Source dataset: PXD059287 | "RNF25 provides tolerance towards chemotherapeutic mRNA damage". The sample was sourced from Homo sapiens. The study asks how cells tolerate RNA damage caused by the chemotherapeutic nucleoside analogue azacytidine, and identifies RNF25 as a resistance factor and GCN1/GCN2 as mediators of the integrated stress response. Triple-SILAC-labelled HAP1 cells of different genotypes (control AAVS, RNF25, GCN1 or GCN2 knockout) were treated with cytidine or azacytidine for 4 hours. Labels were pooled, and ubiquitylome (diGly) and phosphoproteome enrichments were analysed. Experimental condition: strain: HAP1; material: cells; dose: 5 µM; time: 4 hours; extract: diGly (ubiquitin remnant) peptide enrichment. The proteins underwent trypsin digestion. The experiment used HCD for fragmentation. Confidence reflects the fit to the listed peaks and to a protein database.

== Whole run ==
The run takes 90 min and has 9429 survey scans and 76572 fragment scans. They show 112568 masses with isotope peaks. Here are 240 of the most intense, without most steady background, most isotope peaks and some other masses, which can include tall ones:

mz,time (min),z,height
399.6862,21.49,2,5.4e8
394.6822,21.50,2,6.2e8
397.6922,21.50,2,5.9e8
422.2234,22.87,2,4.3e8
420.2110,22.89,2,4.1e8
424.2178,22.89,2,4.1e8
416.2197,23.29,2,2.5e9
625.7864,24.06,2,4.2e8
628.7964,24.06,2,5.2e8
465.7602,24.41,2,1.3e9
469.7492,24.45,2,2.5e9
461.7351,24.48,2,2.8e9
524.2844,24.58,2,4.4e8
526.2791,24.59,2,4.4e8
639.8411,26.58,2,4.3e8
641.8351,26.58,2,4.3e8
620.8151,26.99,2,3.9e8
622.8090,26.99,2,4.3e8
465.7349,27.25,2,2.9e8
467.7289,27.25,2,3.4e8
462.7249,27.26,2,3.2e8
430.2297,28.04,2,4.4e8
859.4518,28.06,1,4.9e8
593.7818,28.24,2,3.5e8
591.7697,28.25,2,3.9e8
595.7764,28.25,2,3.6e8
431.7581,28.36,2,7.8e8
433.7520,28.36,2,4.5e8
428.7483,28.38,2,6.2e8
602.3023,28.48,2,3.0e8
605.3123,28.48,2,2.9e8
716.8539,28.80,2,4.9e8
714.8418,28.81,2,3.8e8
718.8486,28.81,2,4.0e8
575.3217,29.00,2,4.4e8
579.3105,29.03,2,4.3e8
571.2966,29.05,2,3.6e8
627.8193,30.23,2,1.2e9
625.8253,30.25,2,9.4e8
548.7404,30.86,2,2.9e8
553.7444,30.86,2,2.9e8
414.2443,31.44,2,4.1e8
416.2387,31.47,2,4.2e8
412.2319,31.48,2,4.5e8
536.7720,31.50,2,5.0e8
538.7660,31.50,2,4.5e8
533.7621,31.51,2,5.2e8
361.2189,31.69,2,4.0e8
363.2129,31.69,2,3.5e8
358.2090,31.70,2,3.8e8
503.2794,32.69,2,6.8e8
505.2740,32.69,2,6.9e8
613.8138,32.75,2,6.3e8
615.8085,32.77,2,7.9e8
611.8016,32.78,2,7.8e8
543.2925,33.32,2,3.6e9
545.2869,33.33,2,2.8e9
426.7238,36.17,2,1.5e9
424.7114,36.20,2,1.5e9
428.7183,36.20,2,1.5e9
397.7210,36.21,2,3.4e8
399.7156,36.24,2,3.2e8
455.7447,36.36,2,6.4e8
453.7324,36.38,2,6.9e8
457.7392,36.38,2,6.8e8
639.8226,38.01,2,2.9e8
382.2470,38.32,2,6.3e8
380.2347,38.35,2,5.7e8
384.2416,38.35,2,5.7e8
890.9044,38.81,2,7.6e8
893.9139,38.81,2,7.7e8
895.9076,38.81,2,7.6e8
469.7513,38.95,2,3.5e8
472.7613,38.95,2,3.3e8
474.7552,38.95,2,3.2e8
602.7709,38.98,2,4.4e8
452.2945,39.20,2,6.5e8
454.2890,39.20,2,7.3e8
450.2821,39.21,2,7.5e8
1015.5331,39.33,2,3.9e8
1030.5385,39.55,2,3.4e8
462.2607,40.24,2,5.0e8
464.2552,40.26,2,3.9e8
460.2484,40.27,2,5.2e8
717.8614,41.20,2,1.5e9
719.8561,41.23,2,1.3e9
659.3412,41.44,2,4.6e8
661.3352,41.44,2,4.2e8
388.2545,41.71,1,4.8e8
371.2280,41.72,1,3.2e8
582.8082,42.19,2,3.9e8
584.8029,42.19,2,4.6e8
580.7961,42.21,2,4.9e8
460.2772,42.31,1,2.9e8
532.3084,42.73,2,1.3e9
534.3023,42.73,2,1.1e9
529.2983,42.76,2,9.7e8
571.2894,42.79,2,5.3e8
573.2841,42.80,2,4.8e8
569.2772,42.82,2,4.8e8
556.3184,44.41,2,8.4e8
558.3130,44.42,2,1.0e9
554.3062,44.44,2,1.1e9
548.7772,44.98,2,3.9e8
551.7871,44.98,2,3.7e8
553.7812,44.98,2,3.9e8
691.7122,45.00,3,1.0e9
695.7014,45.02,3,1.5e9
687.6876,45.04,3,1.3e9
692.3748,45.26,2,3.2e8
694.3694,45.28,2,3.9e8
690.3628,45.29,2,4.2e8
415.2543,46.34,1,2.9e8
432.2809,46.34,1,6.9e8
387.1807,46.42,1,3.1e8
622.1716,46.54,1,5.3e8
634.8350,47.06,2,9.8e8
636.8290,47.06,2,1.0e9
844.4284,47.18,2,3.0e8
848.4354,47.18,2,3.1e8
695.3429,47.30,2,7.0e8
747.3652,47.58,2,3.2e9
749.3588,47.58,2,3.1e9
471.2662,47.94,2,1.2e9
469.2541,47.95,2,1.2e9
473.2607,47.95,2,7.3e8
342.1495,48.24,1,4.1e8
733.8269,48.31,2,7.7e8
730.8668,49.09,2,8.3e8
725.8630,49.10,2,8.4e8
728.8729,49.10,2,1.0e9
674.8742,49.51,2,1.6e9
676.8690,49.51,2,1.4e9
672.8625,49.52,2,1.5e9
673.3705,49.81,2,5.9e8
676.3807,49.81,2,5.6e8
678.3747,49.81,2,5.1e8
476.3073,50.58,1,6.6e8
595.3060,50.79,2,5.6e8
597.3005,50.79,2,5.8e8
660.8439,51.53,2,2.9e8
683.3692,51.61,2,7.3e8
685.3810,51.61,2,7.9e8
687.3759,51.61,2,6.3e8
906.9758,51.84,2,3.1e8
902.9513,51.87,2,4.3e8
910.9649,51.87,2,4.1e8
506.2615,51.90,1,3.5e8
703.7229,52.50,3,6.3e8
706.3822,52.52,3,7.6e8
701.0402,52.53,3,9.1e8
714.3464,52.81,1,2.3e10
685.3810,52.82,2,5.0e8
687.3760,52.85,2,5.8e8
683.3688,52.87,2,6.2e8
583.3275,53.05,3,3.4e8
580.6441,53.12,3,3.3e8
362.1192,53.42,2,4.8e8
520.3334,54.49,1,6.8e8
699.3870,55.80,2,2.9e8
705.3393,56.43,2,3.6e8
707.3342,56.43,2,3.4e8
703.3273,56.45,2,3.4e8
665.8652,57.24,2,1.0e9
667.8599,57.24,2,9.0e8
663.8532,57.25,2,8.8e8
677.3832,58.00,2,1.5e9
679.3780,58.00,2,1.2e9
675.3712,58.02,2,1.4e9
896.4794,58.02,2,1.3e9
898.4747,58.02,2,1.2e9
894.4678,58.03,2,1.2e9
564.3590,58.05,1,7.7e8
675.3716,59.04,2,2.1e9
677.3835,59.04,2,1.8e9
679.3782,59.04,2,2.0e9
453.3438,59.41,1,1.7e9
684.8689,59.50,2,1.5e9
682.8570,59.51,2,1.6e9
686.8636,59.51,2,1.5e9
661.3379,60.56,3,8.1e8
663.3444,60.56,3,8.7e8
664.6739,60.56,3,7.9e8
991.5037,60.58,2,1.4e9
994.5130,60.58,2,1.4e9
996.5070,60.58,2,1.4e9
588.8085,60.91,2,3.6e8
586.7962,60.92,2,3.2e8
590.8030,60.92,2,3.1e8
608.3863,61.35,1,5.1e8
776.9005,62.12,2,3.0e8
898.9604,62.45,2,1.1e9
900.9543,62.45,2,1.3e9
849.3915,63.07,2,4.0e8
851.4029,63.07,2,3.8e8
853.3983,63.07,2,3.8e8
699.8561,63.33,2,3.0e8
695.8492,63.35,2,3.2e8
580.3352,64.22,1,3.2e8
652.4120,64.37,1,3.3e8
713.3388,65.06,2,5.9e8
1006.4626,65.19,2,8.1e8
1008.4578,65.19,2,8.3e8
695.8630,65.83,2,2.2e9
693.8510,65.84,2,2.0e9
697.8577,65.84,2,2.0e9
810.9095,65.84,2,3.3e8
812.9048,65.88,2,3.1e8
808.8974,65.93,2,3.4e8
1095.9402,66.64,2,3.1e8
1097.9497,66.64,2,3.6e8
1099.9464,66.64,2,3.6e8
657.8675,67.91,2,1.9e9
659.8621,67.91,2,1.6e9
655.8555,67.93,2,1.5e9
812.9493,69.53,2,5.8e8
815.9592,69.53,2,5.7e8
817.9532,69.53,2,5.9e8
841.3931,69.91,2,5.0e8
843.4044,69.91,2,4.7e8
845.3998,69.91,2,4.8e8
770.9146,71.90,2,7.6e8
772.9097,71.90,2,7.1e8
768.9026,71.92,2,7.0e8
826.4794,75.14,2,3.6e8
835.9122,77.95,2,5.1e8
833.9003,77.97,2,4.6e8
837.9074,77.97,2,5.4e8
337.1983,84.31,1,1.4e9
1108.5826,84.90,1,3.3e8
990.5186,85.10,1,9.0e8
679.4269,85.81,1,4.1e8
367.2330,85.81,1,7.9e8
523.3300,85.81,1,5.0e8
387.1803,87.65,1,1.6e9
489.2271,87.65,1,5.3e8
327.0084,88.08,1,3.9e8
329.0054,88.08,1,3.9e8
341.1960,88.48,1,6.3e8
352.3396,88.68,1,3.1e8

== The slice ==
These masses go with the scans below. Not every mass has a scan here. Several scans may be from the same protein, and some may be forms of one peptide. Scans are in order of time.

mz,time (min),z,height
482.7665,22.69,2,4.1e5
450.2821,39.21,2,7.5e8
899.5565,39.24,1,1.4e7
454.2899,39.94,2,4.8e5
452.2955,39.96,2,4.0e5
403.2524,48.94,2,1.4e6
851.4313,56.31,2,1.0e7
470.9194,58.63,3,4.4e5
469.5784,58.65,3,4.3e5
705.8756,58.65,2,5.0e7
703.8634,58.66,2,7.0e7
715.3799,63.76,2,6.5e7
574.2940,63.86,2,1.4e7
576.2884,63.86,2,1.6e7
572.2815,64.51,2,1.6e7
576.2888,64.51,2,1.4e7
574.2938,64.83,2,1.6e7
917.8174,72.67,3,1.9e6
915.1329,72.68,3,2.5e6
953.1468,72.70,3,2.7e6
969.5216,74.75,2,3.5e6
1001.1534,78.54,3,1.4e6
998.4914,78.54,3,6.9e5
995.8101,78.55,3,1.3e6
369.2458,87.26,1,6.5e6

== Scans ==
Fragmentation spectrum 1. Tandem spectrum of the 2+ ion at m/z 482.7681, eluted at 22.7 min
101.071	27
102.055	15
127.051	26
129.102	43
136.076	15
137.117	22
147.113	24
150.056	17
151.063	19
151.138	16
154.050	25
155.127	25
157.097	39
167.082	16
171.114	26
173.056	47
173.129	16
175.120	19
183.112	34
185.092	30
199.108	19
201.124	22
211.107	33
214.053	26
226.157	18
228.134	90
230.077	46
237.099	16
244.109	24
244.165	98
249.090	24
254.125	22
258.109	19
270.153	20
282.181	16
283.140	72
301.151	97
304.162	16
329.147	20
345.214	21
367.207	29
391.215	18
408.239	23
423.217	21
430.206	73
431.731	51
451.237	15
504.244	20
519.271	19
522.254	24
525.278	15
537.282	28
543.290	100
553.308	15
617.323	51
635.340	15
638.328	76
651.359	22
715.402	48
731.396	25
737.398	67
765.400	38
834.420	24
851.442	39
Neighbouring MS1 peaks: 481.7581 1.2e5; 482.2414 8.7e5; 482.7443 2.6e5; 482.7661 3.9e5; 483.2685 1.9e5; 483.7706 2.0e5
Interpretation: LNVTEQEK[+4.0251] (secure)
Protein: Alpha-enolase (ENO1, P06733)
Assignments: 101.071 (imm Q); 102.055 (imm E); 151.138 (y1); 211.107 (b2-NH3); 228.134 (b2); 391.215 (y3-NH3); 408.239 (y3); 519.271 (y4-H2O); 537.282 (y4); 638.328 (y5); 737.398 (y6); 834.420 (y7-NH3); 851.442 (y7)

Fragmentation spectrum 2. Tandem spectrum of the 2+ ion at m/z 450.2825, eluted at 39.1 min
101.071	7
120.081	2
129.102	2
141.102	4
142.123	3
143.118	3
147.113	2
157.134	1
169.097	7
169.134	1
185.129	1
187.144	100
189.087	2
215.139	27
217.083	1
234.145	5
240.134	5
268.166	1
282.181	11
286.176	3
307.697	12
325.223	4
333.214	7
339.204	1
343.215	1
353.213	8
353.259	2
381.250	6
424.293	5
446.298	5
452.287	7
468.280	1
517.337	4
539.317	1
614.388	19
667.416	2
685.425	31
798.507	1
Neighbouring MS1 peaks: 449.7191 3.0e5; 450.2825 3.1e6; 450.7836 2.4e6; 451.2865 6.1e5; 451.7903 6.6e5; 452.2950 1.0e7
Interpretation: TIAPALVSK (secure)
Protein: Alpha-enolase (ENO1, P06733)
Assignments: 129.102 (y1-H2O); 141.102 (int. AP-CO); 147.113 (y1); 157.134 (int. IA-CO); 169.097 (int. AP); 185.129 (int. IA); 187.144 (a2); 215.139 (b2); 234.145 (y2); 240.134 (int. APA); 268.166 (b3-H2O); 282.181 (int. IAP); 286.176 (b3); 307.697 (y6²⁺); 333.214 (y3); 343.215 (y7²⁺); 381.250 (int. PALV); 446.298 (y4); 468.280 (int. PALVS); 517.337 (y5); 614.388 (y6); 667.416 (y7-H2O); 685.425 (y7); 798.507 (y8)

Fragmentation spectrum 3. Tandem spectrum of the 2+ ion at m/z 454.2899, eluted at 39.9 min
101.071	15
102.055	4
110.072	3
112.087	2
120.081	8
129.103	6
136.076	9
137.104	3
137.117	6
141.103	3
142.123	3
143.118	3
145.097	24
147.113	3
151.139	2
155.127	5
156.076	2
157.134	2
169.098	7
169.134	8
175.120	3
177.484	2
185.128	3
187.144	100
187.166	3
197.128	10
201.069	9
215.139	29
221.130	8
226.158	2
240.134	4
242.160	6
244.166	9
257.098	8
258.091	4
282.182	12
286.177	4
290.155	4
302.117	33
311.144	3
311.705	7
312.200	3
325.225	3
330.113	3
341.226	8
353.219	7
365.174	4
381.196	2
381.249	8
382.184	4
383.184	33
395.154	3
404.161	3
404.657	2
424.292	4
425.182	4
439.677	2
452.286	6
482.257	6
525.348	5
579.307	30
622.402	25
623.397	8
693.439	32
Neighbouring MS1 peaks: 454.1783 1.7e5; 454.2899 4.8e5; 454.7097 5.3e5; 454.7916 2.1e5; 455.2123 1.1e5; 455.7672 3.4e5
Compared with scan 2, this peptide measures about 8.01 Da heavier. Recurring here: scan 2's b2 and b3. Shifted by that mass: that scan's y1 to 155.127, y2 to 242.160, y3 to 341.226, y5 to 525.348, y6 to 622.402.
Interpretation: TIAPALVSK[+8.0142] (secure)
Protein: Alpha-enolase (ENO1, P06733)
Assignments: 137.117 (y1-H2O); 155.127 (y1); 187.144 (a2); 197.128 (b2-H2O); 215.139 (b2); 240.134 (int. APA); 242.160 (y2); 282.182 (int. IAP); 286.177 (b3); 311.705 (y6²⁺); 341.226 (y3); 353.219 (int. IAPA); 381.249 (int. PALV); 525.348 (y5); 622.402 (y6); 693.439 (y7)

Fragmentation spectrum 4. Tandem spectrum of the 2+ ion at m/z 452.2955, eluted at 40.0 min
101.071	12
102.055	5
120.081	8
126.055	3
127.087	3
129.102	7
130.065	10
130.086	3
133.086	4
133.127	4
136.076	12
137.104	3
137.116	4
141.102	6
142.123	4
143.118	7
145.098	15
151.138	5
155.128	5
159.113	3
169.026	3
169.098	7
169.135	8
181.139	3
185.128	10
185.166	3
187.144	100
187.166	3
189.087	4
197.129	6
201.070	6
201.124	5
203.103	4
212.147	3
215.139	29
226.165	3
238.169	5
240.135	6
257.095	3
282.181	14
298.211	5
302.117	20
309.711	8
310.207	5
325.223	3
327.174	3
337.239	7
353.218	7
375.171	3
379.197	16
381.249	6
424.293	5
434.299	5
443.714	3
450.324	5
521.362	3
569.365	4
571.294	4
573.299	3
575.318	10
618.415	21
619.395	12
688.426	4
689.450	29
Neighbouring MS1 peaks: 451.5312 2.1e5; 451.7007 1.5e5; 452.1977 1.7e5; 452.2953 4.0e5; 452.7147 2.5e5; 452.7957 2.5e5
Against scan 2, the neutral mass is about 4.03 Da heavier. Recurring here: that scan's b2. Shifted by that mass: scan 2's y1 to 151.138, y2 to 238.169, y3 to 337.239, y4 to 450.324, y5 to 521.362.
Interpretation: TIAPALVSK[+4.0251] (secure)
Protein: Alpha-enolase (ENO1, P06733)
Assignments: 133.127 (y1-H2O); 141.102 (int. AP-CO); 151.138 (y1); 169.098 (int. AP); 185.128 (int. IA); 187.144 (a2); 197.129 (b2-H2O); 215.139 (b2); 238.169 (y2); 240.135 (int. APA); 282.181 (int. IAP); 309.711 (y6²⁺); 337.239 (y3); 353.218 (int. IAPA); 381.249 (int. PALV); 450.324 (y4); 521.362 (y5); 618.415 (y6); 689.450 (y7)

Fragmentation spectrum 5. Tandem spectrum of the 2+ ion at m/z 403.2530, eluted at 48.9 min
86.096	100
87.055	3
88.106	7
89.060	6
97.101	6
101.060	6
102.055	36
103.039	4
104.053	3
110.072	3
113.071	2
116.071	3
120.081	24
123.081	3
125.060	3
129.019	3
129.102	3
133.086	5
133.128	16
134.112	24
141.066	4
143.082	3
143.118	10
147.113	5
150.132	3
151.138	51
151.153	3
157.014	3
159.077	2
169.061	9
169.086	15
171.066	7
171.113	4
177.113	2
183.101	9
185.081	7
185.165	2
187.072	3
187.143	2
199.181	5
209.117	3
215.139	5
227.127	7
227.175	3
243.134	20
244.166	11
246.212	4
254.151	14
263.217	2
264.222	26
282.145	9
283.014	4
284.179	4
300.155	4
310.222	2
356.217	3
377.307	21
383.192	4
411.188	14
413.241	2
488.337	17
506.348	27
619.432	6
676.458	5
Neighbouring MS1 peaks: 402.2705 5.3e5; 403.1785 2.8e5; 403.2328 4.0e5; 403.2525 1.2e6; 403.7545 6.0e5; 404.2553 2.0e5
Interpretation: EGLELLK[+4.0251] (probable)
Protein: Alpha-enolase (ENO1, P06733) (or a close relative)
Assignments: 86.096 (imm L/I); 102.055 (a1); 133.128 (y1-H2O); 134.112 (y1-NH3); 143.118 (int. GL-CO); 151.138 (y1); 159.077 (a2); 169.061 (b2-H2O); 171.113 (int. GL); 187.072 (b2); 199.181 (int. LL-CO); 215.139 (int. LE-CO); 227.175 (int. LL); 243.134 (int. LE); 246.212 (y2-H2O); 264.222 (y2); 282.145 (b3-H2O); 300.155 (b3); 310.222 (y5²⁺); 356.217 (int. LEL); 377.307 (y3); 411.188 (b4-H2O); 413.241 (int. GLEL); 488.337 (y4-H2O); 506.348 (y4); 619.432 (y5); 676.458 (y6)

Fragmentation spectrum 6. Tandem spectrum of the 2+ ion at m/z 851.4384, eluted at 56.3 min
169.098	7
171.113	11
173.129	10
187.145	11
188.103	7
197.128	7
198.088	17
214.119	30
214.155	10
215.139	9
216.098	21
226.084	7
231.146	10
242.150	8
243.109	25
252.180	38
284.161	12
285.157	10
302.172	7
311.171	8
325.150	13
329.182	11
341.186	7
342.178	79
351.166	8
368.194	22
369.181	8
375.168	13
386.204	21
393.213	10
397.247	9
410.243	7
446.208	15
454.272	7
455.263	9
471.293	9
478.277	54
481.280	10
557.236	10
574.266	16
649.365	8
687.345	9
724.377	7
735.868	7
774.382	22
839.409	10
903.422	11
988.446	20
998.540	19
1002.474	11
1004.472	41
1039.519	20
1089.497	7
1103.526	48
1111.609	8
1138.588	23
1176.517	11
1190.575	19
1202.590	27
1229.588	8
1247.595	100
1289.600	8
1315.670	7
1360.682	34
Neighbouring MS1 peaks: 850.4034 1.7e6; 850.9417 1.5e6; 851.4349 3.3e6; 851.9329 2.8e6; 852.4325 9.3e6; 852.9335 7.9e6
Interpretation: VNQIGSVTESLQAC[+125.0477]K (favoured) or VNQIGSVTESIQAC[+125.0477]K (outside chance)
Leucine and isoleucine cannot be told apart here.
Protein: Alpha-enolase (ENO1, P06733) (or a close relative)
Assignments for the leading candidate: 171.113 (int. IG); 214.119 (b2); 214.155 (int. QI-CO); 242.150 (int. QI); 243.109 (int. NQ); 311.171 (int. SLQ-H2O); 325.150 (b3-NH3); 329.182 (int. SLQ); 342.178 (b3); 375.168 (y2); 386.204 (int. QIGS); 446.208 (y3); 455.263 (b4); 557.236 (y4-NH3); 574.266 (y4); 687.345 (y5); 735.868 (y13-H2O²⁺); 774.382 (y6); 903.422 (y7); 1004.472 (y8); 1190.575 (y10); 1229.588 (y11-H2O); 1247.595 (y11); 1360.682 (y12)

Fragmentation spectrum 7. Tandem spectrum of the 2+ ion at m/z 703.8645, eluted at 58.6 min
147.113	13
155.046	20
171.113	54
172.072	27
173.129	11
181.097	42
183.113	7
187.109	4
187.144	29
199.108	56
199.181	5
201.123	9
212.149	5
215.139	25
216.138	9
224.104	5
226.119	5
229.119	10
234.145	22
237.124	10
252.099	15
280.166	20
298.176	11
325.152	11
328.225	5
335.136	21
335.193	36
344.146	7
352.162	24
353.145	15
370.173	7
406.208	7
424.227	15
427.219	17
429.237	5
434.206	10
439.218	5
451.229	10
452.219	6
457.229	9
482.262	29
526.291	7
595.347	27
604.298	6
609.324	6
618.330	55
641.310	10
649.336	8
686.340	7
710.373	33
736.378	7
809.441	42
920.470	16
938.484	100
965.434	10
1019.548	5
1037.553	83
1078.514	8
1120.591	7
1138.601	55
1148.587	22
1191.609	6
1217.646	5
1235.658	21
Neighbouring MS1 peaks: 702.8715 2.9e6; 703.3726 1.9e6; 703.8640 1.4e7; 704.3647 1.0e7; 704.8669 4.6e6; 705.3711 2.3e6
Interpretation: GNPTVEVDLFTSK (secure)
Protein: Alpha-enolase (ENO1, P06733)
Assignments: 147.113 (y1); 155.046 (b2-NH3); 171.113 (int. PT-CO); 172.072 (b2); 173.129 (int. TV-CO); 181.097 (int. PT-H2O); 183.113 (int. TV-H2O); 199.108 (int. PT); 201.123 (int. TV); 216.138 (y2-H2O); 229.119 (int. VE); 234.145 (y2); 252.099 (b3-NH3); 280.166 (int. PTV-H2O); 298.176 (int. PTV); 335.193 (y3); 344.146 (int. EVD); 352.162 (b4-H2O); 353.145 (b4-NH3); 370.173 (b4); 427.219 (int. PTVE); 429.237 (int. TVEV); 451.229 (b5-H2O); 452.219 (b5-NH3); 457.229 (int. EVDL); 482.262 (y4); 526.291 (int. PTVEV); 595.347 (y5); 609.324 (y11-H2O²⁺); 618.330 (y11²⁺); 710.373 (y6); 809.441 (y7); 920.470 (y8-H2O); 938.484 (y8); 1019.548 (y9-H2O); 1037.553 (y9); 1120.591 (y10-H2O); 1138.601 (y10); 1217.646 (y11-H2O); 1235.658 (y11)

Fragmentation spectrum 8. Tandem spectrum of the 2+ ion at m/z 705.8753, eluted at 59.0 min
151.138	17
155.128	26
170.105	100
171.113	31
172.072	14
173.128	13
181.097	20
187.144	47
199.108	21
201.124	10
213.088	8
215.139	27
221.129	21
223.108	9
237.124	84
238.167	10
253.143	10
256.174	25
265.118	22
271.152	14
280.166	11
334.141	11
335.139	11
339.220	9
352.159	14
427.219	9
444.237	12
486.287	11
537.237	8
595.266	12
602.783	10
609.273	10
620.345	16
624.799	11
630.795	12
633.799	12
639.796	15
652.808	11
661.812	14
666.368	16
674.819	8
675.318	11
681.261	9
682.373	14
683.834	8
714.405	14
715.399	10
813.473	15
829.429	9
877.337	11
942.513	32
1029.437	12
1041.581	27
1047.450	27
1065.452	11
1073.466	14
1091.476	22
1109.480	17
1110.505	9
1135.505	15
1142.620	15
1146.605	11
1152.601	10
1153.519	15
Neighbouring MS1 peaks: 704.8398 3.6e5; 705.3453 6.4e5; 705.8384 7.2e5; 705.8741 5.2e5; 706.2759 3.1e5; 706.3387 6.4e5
Compared with scan 7, this peptide measures about 4.02 Da heavier. The peaks in common include scan 7's b2. Moved by the same mass: that scan's y1 to 151.138, y2 to 238.167, y3 to 339.220, y4 to 486.287, y6 to 714.405.
Interpretation: GNPTVEVDLFTSK[+4.0251] (secure)
Protein: Alpha-enolase (ENO1, P06733)
Assignments: 151.138 (y1); 172.072 (b2); 238.167 (y2); 339.220 (y3); 352.159 (b4-H2O); 486.287 (y4); 620.345 (y11²⁺); 714.405 (y6); 813.473 (y7); 942.513 (y8); 1041.581 (y9); 1142.620 (y10)

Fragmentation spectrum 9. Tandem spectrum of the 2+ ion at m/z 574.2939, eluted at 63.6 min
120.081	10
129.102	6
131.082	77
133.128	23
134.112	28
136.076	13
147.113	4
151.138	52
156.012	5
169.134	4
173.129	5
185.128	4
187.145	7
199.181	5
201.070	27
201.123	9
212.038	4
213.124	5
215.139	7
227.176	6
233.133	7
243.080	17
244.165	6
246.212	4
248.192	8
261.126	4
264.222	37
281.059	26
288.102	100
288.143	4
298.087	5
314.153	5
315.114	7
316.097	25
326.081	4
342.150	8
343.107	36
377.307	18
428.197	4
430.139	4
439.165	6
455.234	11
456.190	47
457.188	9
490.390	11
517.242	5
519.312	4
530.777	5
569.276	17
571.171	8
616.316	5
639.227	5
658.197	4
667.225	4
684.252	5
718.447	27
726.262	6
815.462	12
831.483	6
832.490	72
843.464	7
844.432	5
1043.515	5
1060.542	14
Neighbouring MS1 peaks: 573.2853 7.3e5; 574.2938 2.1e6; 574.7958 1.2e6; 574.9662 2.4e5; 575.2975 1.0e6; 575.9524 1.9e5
Interpretation: SC[+125.0477]NC[+125.0477]LLLK[+4.0251] (probable)
Protein: Alpha-enolase (ENO1, P06733)
Assignments: 133.128 (y1-H2O); 134.112 (y1-NH3); 151.138 (y1); 199.181 (int. LL-CO); 227.176 (int. LL); 246.212 (y2-H2O); 264.222 (y2); 288.102 (a2); 298.087 (b2-H2O); 314.153 (int. C[+125.0477]L-CO); 315.114 (int. C[+125.0477]N-CO); 316.097 (b2); 342.150 (int. C[+125.0477]L); 343.107 (int. C[+125.0477]N); 377.307 (y3); 430.139 (b3); 455.234 (int. C[+125.0477]LL); 456.190 (int. NC[+125.0477]L); 490.390 (y4); 530.777 (y7²⁺); 569.276 (int. NC[+125.0477]LL); 658.197 (b4); 684.252 (int. C[+125.0477]NC[+125.0477]L); 718.447 (y5); 815.462 (y6-NH3); 832.490 (y6); 1043.515 (y7-NH3); 1060.542 (y7)

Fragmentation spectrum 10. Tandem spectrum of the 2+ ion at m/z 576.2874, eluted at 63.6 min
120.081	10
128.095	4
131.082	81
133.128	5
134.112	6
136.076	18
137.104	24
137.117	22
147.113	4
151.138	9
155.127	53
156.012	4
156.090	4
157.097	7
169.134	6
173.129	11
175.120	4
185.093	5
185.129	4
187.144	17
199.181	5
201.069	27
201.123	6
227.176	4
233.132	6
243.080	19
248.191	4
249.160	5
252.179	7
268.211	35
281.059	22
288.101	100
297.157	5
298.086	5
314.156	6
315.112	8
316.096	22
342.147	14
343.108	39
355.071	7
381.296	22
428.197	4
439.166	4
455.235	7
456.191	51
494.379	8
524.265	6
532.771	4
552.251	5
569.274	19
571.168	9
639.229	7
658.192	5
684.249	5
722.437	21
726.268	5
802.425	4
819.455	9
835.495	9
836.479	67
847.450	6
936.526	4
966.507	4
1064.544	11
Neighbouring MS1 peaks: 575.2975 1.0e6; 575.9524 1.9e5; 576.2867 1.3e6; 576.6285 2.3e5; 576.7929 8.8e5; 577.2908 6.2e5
Relative to scan 9, the neutral mass is about 3.99 Da heavier. Shared peaks include that scan's b2 and b4. Shifted by that mass: scan 9's y1 to 155.127, y2 to 268.211, y3 to 381.296, y4 to 494.379, y5 to 722.437.
Interpretation: SC[+125.0477]NC[+125.0477]LLLK[+8.0142] (probable)
Protein: Alpha-enolase (ENO1, P06733)
Assignments: 137.117 (y1-H2O); 155.127 (y1); 268.211 (y2); 288.101 (a2); 298.086 (b2-H2O); 316.096 (b2); 381.296 (y3); 455.235 (int. C[+125.0477]LL); 456.191 (int. NC[+125.0477]L); 494.379 (y4); 532.771 (y7²⁺); 569.274 (int. NC[+125.0477]LL); 571.168 (int. C[+125.0477]NC[+125.0477]); 658.192 (b4); 684.249 (int. C[+125.0477]NC[+125.0477]L); 722.437 (y5); 819.455 (y6-NH3); 836.479 (y6); 1064.544 (y7)

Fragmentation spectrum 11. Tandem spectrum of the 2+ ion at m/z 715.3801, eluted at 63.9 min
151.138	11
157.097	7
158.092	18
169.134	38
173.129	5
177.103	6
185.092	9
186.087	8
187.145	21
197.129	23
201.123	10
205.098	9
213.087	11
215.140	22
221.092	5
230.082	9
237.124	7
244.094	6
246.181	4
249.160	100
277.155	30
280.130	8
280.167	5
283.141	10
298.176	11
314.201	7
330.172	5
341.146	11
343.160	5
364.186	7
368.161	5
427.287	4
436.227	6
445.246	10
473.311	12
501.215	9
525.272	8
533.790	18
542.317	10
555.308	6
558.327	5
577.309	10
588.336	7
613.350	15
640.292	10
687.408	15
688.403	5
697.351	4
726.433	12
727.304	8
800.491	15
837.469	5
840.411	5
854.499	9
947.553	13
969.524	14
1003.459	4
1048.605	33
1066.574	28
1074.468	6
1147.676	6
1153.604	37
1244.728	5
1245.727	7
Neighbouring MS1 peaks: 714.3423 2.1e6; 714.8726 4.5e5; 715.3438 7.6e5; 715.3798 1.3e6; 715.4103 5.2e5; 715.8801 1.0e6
Interpretation: YISPDQLADLYK[+4.0251] (secure)
Protein: Alpha-enolase (ENO1, P06733)
Assignments: 151.138 (y1); 157.097 (int. SP-CO); 173.129 (int. IS-CO); 185.092 (int. SP); 201.123 (int. IS); 213.087 (int. PD); 244.094 (int. DQ); 249.160 (a2); 277.155 (b2); 280.167 (int. ISP-H2O); 298.176 (int. ISP); 314.201 (y2); 341.146 (int. PDQ); 364.186 (b3); 427.287 (y3); 525.272 (y9-NH3²⁺); 533.790 (y9²⁺); 542.317 (y4); 577.309 (y10²⁺); 613.350 (y5); 640.292 (int. PDQLAD); 726.433 (y6); 837.469 (y7-NH3); 854.499 (y7); 969.524 (y8); 1066.574 (y9); 1153.604 (y10)

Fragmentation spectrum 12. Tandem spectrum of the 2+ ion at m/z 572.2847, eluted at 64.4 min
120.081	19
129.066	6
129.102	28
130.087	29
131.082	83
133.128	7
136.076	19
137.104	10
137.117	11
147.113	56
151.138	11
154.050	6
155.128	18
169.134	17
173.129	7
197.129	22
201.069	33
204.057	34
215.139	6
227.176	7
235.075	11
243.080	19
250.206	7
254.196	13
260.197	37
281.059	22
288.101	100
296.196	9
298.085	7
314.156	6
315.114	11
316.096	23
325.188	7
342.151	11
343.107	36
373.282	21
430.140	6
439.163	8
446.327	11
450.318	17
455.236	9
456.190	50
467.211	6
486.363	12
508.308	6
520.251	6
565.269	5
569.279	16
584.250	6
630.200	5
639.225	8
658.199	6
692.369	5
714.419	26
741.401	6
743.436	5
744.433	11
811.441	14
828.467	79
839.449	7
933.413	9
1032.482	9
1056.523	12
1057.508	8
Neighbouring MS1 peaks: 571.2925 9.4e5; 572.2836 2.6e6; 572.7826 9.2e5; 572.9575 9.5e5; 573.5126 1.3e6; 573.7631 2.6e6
Against scan 9, this peptide measures about 4.02 Da lighter. Recurring here: that scan's b2, b3 and b4. Moved by the same mass: scan 9's y2 to 260.197, y3 to 373.282, y4 to 486.363, y5 to 714.419, y6 to 828.467.
Interpretation: SC[+125.0477]NC[+125.0477]LLLK (probable)
Protein: Alpha-enolase (ENO1, P06733)
Assignments: 129.102 (y1-H2O); 130.087 (y1-NH3); 147.113 (y1); 260.197 (y2); 288.101 (a2); 298.085 (b2-H2O); 316.096 (b2); 373.282 (y3); 430.140 (b3); 455.236 (int. C[+125.0477]LL); 456.190 (int. NC[+125.0477]L); 486.363 (y4); 520.251 (y7-NH3²⁺); 569.279 (int. NC[+125.0477]LL); 630.200 (a4); 658.199 (b4); 714.419 (y5); 811.441 (y6-NH3); 828.467 (y6); 1056.523 (y7)

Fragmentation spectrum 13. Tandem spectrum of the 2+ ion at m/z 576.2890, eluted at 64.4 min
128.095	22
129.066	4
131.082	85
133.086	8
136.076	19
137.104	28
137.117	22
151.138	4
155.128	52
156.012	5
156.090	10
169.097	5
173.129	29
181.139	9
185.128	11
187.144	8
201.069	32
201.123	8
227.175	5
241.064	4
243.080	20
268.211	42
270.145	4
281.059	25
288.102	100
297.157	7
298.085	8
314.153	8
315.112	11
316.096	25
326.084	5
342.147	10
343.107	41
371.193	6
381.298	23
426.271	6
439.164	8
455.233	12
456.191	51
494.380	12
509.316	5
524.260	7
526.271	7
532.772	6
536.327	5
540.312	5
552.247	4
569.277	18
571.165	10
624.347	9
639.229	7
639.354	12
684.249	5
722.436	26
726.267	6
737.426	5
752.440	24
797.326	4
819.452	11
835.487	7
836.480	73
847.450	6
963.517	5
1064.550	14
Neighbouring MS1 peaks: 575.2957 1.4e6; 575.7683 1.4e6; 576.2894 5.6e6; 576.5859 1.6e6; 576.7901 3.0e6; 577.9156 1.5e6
The same precursor as scan 10. Recurring here: that scan's b2, y1, y2, y3, y4, y5, y6 and y7²⁺.
Interpretation: SC[+125.0477]NC[+125.0477]LLLK[+8.0142] (probable)
Protein: Alpha-enolase (ENO1, P06733)
Assignments: 137.117 (y1-H2O); 155.128 (y1); 268.211 (y2); 288.102 (a2); 298.085 (b2-H2O); 316.096 (b2); 381.298 (y3); 455.233 (int. C[+125.0477]LL); 456.191 (int. NC[+125.0477]L); 494.380 (y4); 524.260 (y7-NH3²⁺); 532.772 (y7²⁺); 569.277 (int. NC[+125.0477]LL); 571.165 (int. C[+125.0477]NC[+125.0477]); 684.249 (int. C[+125.0477]NC[+125.0477]L); 722.436 (y5); 819.452 (y6-NH3); 836.480 (y6)

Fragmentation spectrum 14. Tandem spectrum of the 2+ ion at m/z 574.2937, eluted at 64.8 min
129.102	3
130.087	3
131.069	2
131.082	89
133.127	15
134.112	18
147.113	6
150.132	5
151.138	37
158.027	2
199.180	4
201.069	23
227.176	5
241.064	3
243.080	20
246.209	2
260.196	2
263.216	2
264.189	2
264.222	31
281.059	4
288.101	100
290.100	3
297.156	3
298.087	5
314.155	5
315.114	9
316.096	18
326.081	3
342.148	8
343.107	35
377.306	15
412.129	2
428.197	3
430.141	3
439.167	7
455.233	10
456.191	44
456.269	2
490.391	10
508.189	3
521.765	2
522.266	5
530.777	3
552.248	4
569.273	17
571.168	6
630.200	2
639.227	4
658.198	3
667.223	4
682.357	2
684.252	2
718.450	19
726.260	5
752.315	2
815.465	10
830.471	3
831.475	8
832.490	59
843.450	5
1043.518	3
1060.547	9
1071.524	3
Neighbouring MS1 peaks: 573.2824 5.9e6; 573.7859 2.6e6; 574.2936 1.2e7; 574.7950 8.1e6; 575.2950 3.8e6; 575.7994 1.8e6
The same precursor as scan 9. Recurring here: scan 9's y1, y2, y3, y4, y5, y6, y7 and y7²⁺.
Interpretation: SC[+125.0477]NC[+125.0477]LLLK[+4.0251] (probable)
Protein: Alpha-enolase (ENO1, P06733)
Assignments: 133.127 (y1-H2O); 134.112 (y1-NH3); 151.138 (y1); 199.180 (int. LL-CO); 227.176 (int. LL); 264.222 (y2); 288.101 (a2); 298.087 (b2-H2O); 314.155 (int. C[+125.0477]L-CO); 315.114 (int. C[+125.0477]N-CO); 316.096 (b2); 342.148 (int. C[+125.0477]L); 343.107 (int. C[+125.0477]N); 377.306 (y3); 412.129 (b3-H2O); 430.141 (b3); 455.233 (int. C[+125.0477]LL); 456.191 (int. NC[+125.0477]L); 490.391 (y4); 522.266 (y7-NH3²⁺); 530.777 (y7²⁺); 569.273 (int. NC[+125.0477]LL); 571.168 (int. C[+125.0477]NC[+125.0477]); 630.200 (a4); 658.198 (b4); 684.252 (int. C[+125.0477]NC[+125.0477]L); 718.450 (y5); 815.465 (y6-NH3); 832.490 (y6); 1043.518 (y7-NH3); 1060.547 (y7)

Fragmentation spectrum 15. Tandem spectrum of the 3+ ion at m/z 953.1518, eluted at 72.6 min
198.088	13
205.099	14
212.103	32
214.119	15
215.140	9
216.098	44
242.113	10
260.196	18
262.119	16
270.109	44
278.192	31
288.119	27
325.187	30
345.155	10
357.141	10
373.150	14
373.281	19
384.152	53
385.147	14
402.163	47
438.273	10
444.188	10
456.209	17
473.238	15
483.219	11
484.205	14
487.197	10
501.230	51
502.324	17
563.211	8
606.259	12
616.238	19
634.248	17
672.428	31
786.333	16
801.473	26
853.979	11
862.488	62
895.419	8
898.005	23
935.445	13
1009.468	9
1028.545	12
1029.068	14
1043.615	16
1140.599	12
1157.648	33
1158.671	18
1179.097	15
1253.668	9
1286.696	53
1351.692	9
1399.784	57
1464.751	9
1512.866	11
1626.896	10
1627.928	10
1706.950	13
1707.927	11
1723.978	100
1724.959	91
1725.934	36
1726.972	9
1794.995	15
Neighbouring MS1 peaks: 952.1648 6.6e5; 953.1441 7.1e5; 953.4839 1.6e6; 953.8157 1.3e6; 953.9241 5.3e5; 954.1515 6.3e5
Interpretation: DATNVGDEGGFAPNILENK[+114.0429]EGLELLK (secure)
Protein: Alpha-enolase (ENO1, P06733)
Assignments: 198.088 (int. TN-H2O); 205.099 (int. GF); 212.103 (int. PN); 214.119 (int. NV); 216.098 (int. TN); 260.196 (y2); 262.119 (int. GGF); 270.109 (b3-H2O); 288.119 (b3); 325.187 (int. PNI); 373.281 (y3); 384.152 (b4-H2O); 402.163 (b4); 438.273 (int. PNIL); 473.238 (a5); 483.219 (b5-H2O); 484.205 (b5-NH3); 501.230 (b5); 502.324 (y4); 672.428 (y6); 801.473 (y7); 853.979 (y14-NH3²⁺); 862.488 (y14²⁺); 898.005 (y15²⁺); 1028.545 (y18²⁺); 1043.615 (y8); 1157.648 (y9); 1179.097 (y21²⁺); 1286.696 (y10); 1399.784 (y11); 1512.866 (y12); 1626.896 (y13); 1706.950 (y14-NH3); 1723.978 (y14); 1794.995 (y15)

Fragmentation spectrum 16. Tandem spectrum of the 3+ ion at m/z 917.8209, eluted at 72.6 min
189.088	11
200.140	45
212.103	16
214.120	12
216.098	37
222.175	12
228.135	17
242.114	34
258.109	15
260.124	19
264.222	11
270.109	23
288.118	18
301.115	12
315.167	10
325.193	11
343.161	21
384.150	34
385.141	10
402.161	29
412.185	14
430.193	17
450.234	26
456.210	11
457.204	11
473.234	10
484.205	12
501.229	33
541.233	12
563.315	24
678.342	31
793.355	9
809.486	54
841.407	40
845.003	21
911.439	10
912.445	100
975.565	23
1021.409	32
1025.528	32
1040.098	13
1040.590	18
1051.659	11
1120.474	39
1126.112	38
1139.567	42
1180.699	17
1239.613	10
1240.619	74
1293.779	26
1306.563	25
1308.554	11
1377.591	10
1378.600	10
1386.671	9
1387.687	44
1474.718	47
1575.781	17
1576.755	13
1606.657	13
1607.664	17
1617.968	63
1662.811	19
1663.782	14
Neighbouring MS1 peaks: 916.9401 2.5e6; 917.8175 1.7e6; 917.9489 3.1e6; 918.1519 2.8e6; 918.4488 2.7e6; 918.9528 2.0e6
Relative to scan 15, this peptide measures about 105.99 Da lighter. Recurring here: that scan's b3, b4 and b5. Moved by the same mass, divided by the ion's charge: that scan's y9 to 1051.659, y10 to 1180.699, y11 to 1293.779, y14 to 1617.968, y14²⁺ to 809.486.
Interpretation: DATNVGDEGGFAPNILENK[+4.0251]EGLELLK[+4.0251] (probable)
Protein: Alpha-enolase (ENO1, P06733)
Assignments: 260.124 (a3); 264.222 (y2); 270.109 (b3-H2O); 288.118 (b3); 315.167 (int. TNV); 384.150 (b4-H2O); 385.141 (b4-NH3); 402.161 (b4); 473.234 (a5); 484.205 (b5-NH3); 501.229 (b5); 541.233 (b6-NH3); 809.486 (y14²⁺); 845.003 (y15²⁺); 975.565 (y18²⁺); 1051.659 (y9); 1126.112 (y21²⁺); 1180.699 (y10); 1293.779 (y11); 1617.968 (y14)

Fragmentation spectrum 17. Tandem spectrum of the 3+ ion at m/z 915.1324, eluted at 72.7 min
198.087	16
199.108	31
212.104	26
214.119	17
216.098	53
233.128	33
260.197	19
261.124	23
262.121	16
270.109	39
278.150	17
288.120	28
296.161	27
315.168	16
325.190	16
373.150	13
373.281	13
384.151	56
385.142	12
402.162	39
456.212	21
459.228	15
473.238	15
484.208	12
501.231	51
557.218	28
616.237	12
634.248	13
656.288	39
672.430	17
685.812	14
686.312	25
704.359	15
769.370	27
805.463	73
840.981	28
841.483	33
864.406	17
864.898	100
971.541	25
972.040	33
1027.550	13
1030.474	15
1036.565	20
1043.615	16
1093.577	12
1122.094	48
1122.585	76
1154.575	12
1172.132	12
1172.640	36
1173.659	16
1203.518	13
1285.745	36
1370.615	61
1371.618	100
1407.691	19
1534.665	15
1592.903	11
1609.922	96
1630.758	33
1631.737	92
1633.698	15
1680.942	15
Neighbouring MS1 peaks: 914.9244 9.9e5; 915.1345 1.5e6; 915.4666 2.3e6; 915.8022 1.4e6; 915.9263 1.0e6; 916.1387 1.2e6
Against scan 16, the neutral mass is about 8.07 Da lighter. The peaks in common include that scan's b3, b4 and b5. Moved by the same mass, divided by the ion's charge: that scan's y9 to 1043.615, y10 to 1172.640, y14 to 1609.922, y14²⁺ to 805.463, y15²⁺ to 840.981.
Interpretation: DATNVGDEGGFAPNILENKEGLELLK (secure)
Protein: Alpha-enolase (ENO1, P06733)
Assignments: 260.197 (y2); 262.121 (int. GGF); 270.109 (b3-H2O); 288.120 (b3); 315.168 (int. TNV); 325.190 (int. PNI); 373.281 (y3); 384.151 (b4-H2O); 385.142 (b4-NH3); 402.162 (b4); 473.238 (a5); 484.208 (b5-NH3); 501.231 (b5); 672.430 (y6); 805.463 (y14²⁺); 840.981 (y15²⁺); 841.483 (y15²⁺+i); 971.541 (y18²⁺); 972.040 (y18²⁺+i); 1027.550 (y19-NH3²⁺); 1043.615 (y9); 1093.577 (y20²⁺); 1122.094 (y21²⁺); 1122.585 (y21²⁺+i); 1172.640 (y10); 1285.745 (y11); 1592.903 (y14-NH3); 1609.922 (y14); 1680.942 (y15)

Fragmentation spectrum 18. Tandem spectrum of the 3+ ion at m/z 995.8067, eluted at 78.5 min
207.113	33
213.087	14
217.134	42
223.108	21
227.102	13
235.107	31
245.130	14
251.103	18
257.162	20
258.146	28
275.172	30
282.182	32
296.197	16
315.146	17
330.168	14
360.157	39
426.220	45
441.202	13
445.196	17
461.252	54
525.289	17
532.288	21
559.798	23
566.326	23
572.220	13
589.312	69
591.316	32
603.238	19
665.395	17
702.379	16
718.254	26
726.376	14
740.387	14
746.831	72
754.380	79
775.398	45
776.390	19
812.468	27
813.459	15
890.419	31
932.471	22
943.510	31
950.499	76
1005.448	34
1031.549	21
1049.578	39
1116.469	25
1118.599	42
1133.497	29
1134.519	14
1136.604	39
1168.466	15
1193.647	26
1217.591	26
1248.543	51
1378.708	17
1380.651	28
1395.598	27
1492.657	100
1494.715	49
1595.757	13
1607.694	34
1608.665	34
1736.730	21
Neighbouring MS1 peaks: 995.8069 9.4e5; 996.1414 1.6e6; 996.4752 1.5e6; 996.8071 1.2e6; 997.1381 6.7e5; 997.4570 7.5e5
Interpretation: SFIKDYPVVSIEDPFDQDDWGAWQK (secure)
Protein: Alpha-enolase (ENO1, P06733)
Assignments: 207.113 (a2); 213.087 (int. DP); 217.134 (int. PF-CO); 235.107 (b2); 245.130 (int. PF); 257.162 (y2-H2O); 258.146 (y2-NH3); 275.172 (y2); 296.197 (int. PVV); 315.146 (int. WQ); 330.168 (int. SIE); 360.157 (int. DPF); 426.220 (b7²⁺); 445.196 (int. SIED); 461.252 (y3); 525.289 (b9²⁺); 532.288 (y4); 559.798 (b10-H2O²⁺); 589.312 (y5); 591.316 (b5); 746.831 (y12²⁺); 754.380 (b6); 775.398 (y6); 890.419 (y7); 950.499 (b8); 1005.448 (y8); 1031.549 (b9-H2O); 1049.578 (b9); 1116.469 (y9-NH3); 1118.599 (b10-H2O); 1133.497 (y9); 1136.604 (b10); 1248.543 (y10); 1395.598 (y11); 1492.657 (y12); 1607.694 (y13); 1736.730 (y14)

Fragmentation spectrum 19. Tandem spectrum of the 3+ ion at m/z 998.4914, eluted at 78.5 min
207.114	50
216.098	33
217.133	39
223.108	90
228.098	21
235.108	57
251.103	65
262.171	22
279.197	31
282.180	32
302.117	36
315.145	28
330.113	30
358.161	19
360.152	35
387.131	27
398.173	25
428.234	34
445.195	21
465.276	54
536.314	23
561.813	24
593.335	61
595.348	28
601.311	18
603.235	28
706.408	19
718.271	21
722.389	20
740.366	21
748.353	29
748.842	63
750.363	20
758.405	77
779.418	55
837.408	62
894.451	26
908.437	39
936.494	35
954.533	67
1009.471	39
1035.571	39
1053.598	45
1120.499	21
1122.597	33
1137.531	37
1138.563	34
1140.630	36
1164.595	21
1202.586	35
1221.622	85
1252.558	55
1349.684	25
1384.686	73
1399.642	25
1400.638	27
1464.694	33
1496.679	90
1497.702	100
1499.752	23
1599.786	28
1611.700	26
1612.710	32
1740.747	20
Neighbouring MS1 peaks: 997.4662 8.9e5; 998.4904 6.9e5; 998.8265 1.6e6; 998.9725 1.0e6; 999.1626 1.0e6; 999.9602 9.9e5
Interpretation: SFIK[+4.0251]DYPVVSIEDPFDQDDWGAWQK[+4.0251] (secure)
Protein: Alpha-enolase (ENO1, P06733)
Assignments: 207.114 (a2); 235.108 (b2); 262.171 (y2-NH3); 279.197 (y2); 302.117 (int. DW); 315.145 (int. WQ); 358.161 (int. IED); 428.234 (b7²⁺); 445.195 (int. SIED); 465.276 (y3); 536.314 (y4); 561.813 (b10-H2O²⁺); 593.335 (y5); 595.348 (b5); 718.271 (int. PFDQDD); 748.842 (y12²⁺); 758.405 (b6); 779.418 (y6); 894.451 (y7); 954.533 (b8); 1009.471 (y8); 1035.571 (b9-H2O); 1053.598 (b9); 1120.499 (y9-NH3); 1137.531 (y9); 1140.630 (b10); 1252.558 (y10); 1399.642 (y11); 1400.638 (y11+i); 1496.679 (y12); 1611.700 (y13); 1612.710 (y13+i); 1740.747 (y14)

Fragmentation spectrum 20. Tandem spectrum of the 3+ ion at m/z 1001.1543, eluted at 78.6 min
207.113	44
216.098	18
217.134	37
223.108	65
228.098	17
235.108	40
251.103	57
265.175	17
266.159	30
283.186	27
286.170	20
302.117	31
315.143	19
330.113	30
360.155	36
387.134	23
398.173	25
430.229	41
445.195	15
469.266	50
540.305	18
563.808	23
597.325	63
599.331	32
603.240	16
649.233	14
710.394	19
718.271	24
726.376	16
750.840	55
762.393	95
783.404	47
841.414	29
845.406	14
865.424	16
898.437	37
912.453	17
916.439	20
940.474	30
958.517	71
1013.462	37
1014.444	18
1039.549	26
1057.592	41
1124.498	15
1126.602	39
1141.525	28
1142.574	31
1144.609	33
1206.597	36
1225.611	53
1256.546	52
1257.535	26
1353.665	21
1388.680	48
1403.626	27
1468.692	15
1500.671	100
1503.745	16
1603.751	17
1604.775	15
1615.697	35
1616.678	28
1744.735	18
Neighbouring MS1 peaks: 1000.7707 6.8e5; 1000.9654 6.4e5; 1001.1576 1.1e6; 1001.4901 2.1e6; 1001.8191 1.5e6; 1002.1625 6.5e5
Interpretation: SFIK[+8.0142]DYPVVSIEDPFDQDDWGAWQK[+8.0142] (probable)
Protein: Alpha-enolase (ENO1, P06733)
Assignments: 207.113 (a2); 235.108 (b2); 265.175 (y2-H2O); 266.159 (y2-NH3); 283.186 (y2); 302.117 (int. DW); 360.155 (int. DPF); 430.229 (b7²⁺); 445.195 (int. SIED); 469.266 (y3); 540.305 (y4); 563.808 (b10-H2O²⁺); 597.325 (y5); 599.331 (b5); 603.240 (int. PFDQD); 718.271 (int. PFDQDD); 750.840 (y12²⁺); 762.393 (b6); 783.404 (y6); 898.437 (y7); 958.517 (b8); 1013.462 (y8); 1057.592 (b9); 1124.498 (y9-NH3); 1126.602 (b10-H2O); 1141.525 (y9); 1144.609 (b10); 1256.546 (y10); 1403.626 (y11); 1500.671 (y12); 1615.697 (y13); 1744.735 (y14)

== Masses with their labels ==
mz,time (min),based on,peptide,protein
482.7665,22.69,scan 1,LNVTEQEK[+4.0251],ENO1
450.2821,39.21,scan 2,TIAPALVSK,ENO1
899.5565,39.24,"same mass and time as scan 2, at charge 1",TIAPALVSK,ENO1
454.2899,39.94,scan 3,TIAPALVSK[+8.0142],ENO1
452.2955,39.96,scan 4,TIAPALVSK[+4.0251],ENO1
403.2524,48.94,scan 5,EGLELLK[+4.0251],ENO1 (or a close relative)
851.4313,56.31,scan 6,VNQIGSVTESLQAC[+125.0477]K (I or L uncertain),ENO1 (or a close relative)
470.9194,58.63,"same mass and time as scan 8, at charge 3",GNPTVEVDLFTSK[+4.0251],ENO1
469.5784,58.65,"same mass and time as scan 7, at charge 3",GNPTVEVDLFTSK,ENO1
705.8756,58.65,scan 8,GNPTVEVDLFTSK[+4.0251],ENO1
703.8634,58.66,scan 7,GNPTVEVDLFTSK,ENO1
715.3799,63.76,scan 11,YISPDQLADLYK[+4.0251],ENO1
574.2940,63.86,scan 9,SC[+125.0477]NC[+125.0477]LLLK[+4.0251],ENO1
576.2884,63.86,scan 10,SC[+125.0477]NC[+125.0477]LLLK[+8.0142],ENO1
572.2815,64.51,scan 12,SC[+125.0477]NC[+125.0477]LLLK,ENO1
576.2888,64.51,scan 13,SC[+125.0477]NC[+125.0477]LLLK[+8.0142],ENO1
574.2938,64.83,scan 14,SC[+125.0477]NC[+125.0477]LLLK[+4.0251],ENO1
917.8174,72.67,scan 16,DATNVGDEGGFAPNILENK[+4.0251]EGLELLK[+4.0251],ENO1
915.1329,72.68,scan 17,DATNVGDEGGFAPNILENKEGLELLK,ENO1
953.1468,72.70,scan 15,DATNVGDEGGFAPNILENK[+114.0429]EGLELLK,ENO1
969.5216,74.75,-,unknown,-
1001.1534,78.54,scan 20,SFIK[+8.0142]DYPVVSIEDPFDQDDWGAWQK[+8.0142],ENO1
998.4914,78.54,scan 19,SFIK[+4.0251]DYPVVSIEDPFDQDDWGAWQK[+4.0251],ENO1
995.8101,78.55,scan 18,SFIKDYPVVSIEDPFDQDDWGAWQK,ENO1
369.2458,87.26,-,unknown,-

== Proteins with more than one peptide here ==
- Scans 1, 2, 3, 4, 5, 6, 7, 8, 9, 10, 11, 12, 13, 14, 15, 16, 17, 18, 19 and 20: 9 peptides of Alpha-enolase (ENO1, P06733). These scans cover residues 16-28, 72-80, 82-89, 203-228, 270-306 and 336-358 of its 434 residues. 2 of the peptides could also come from a close relative.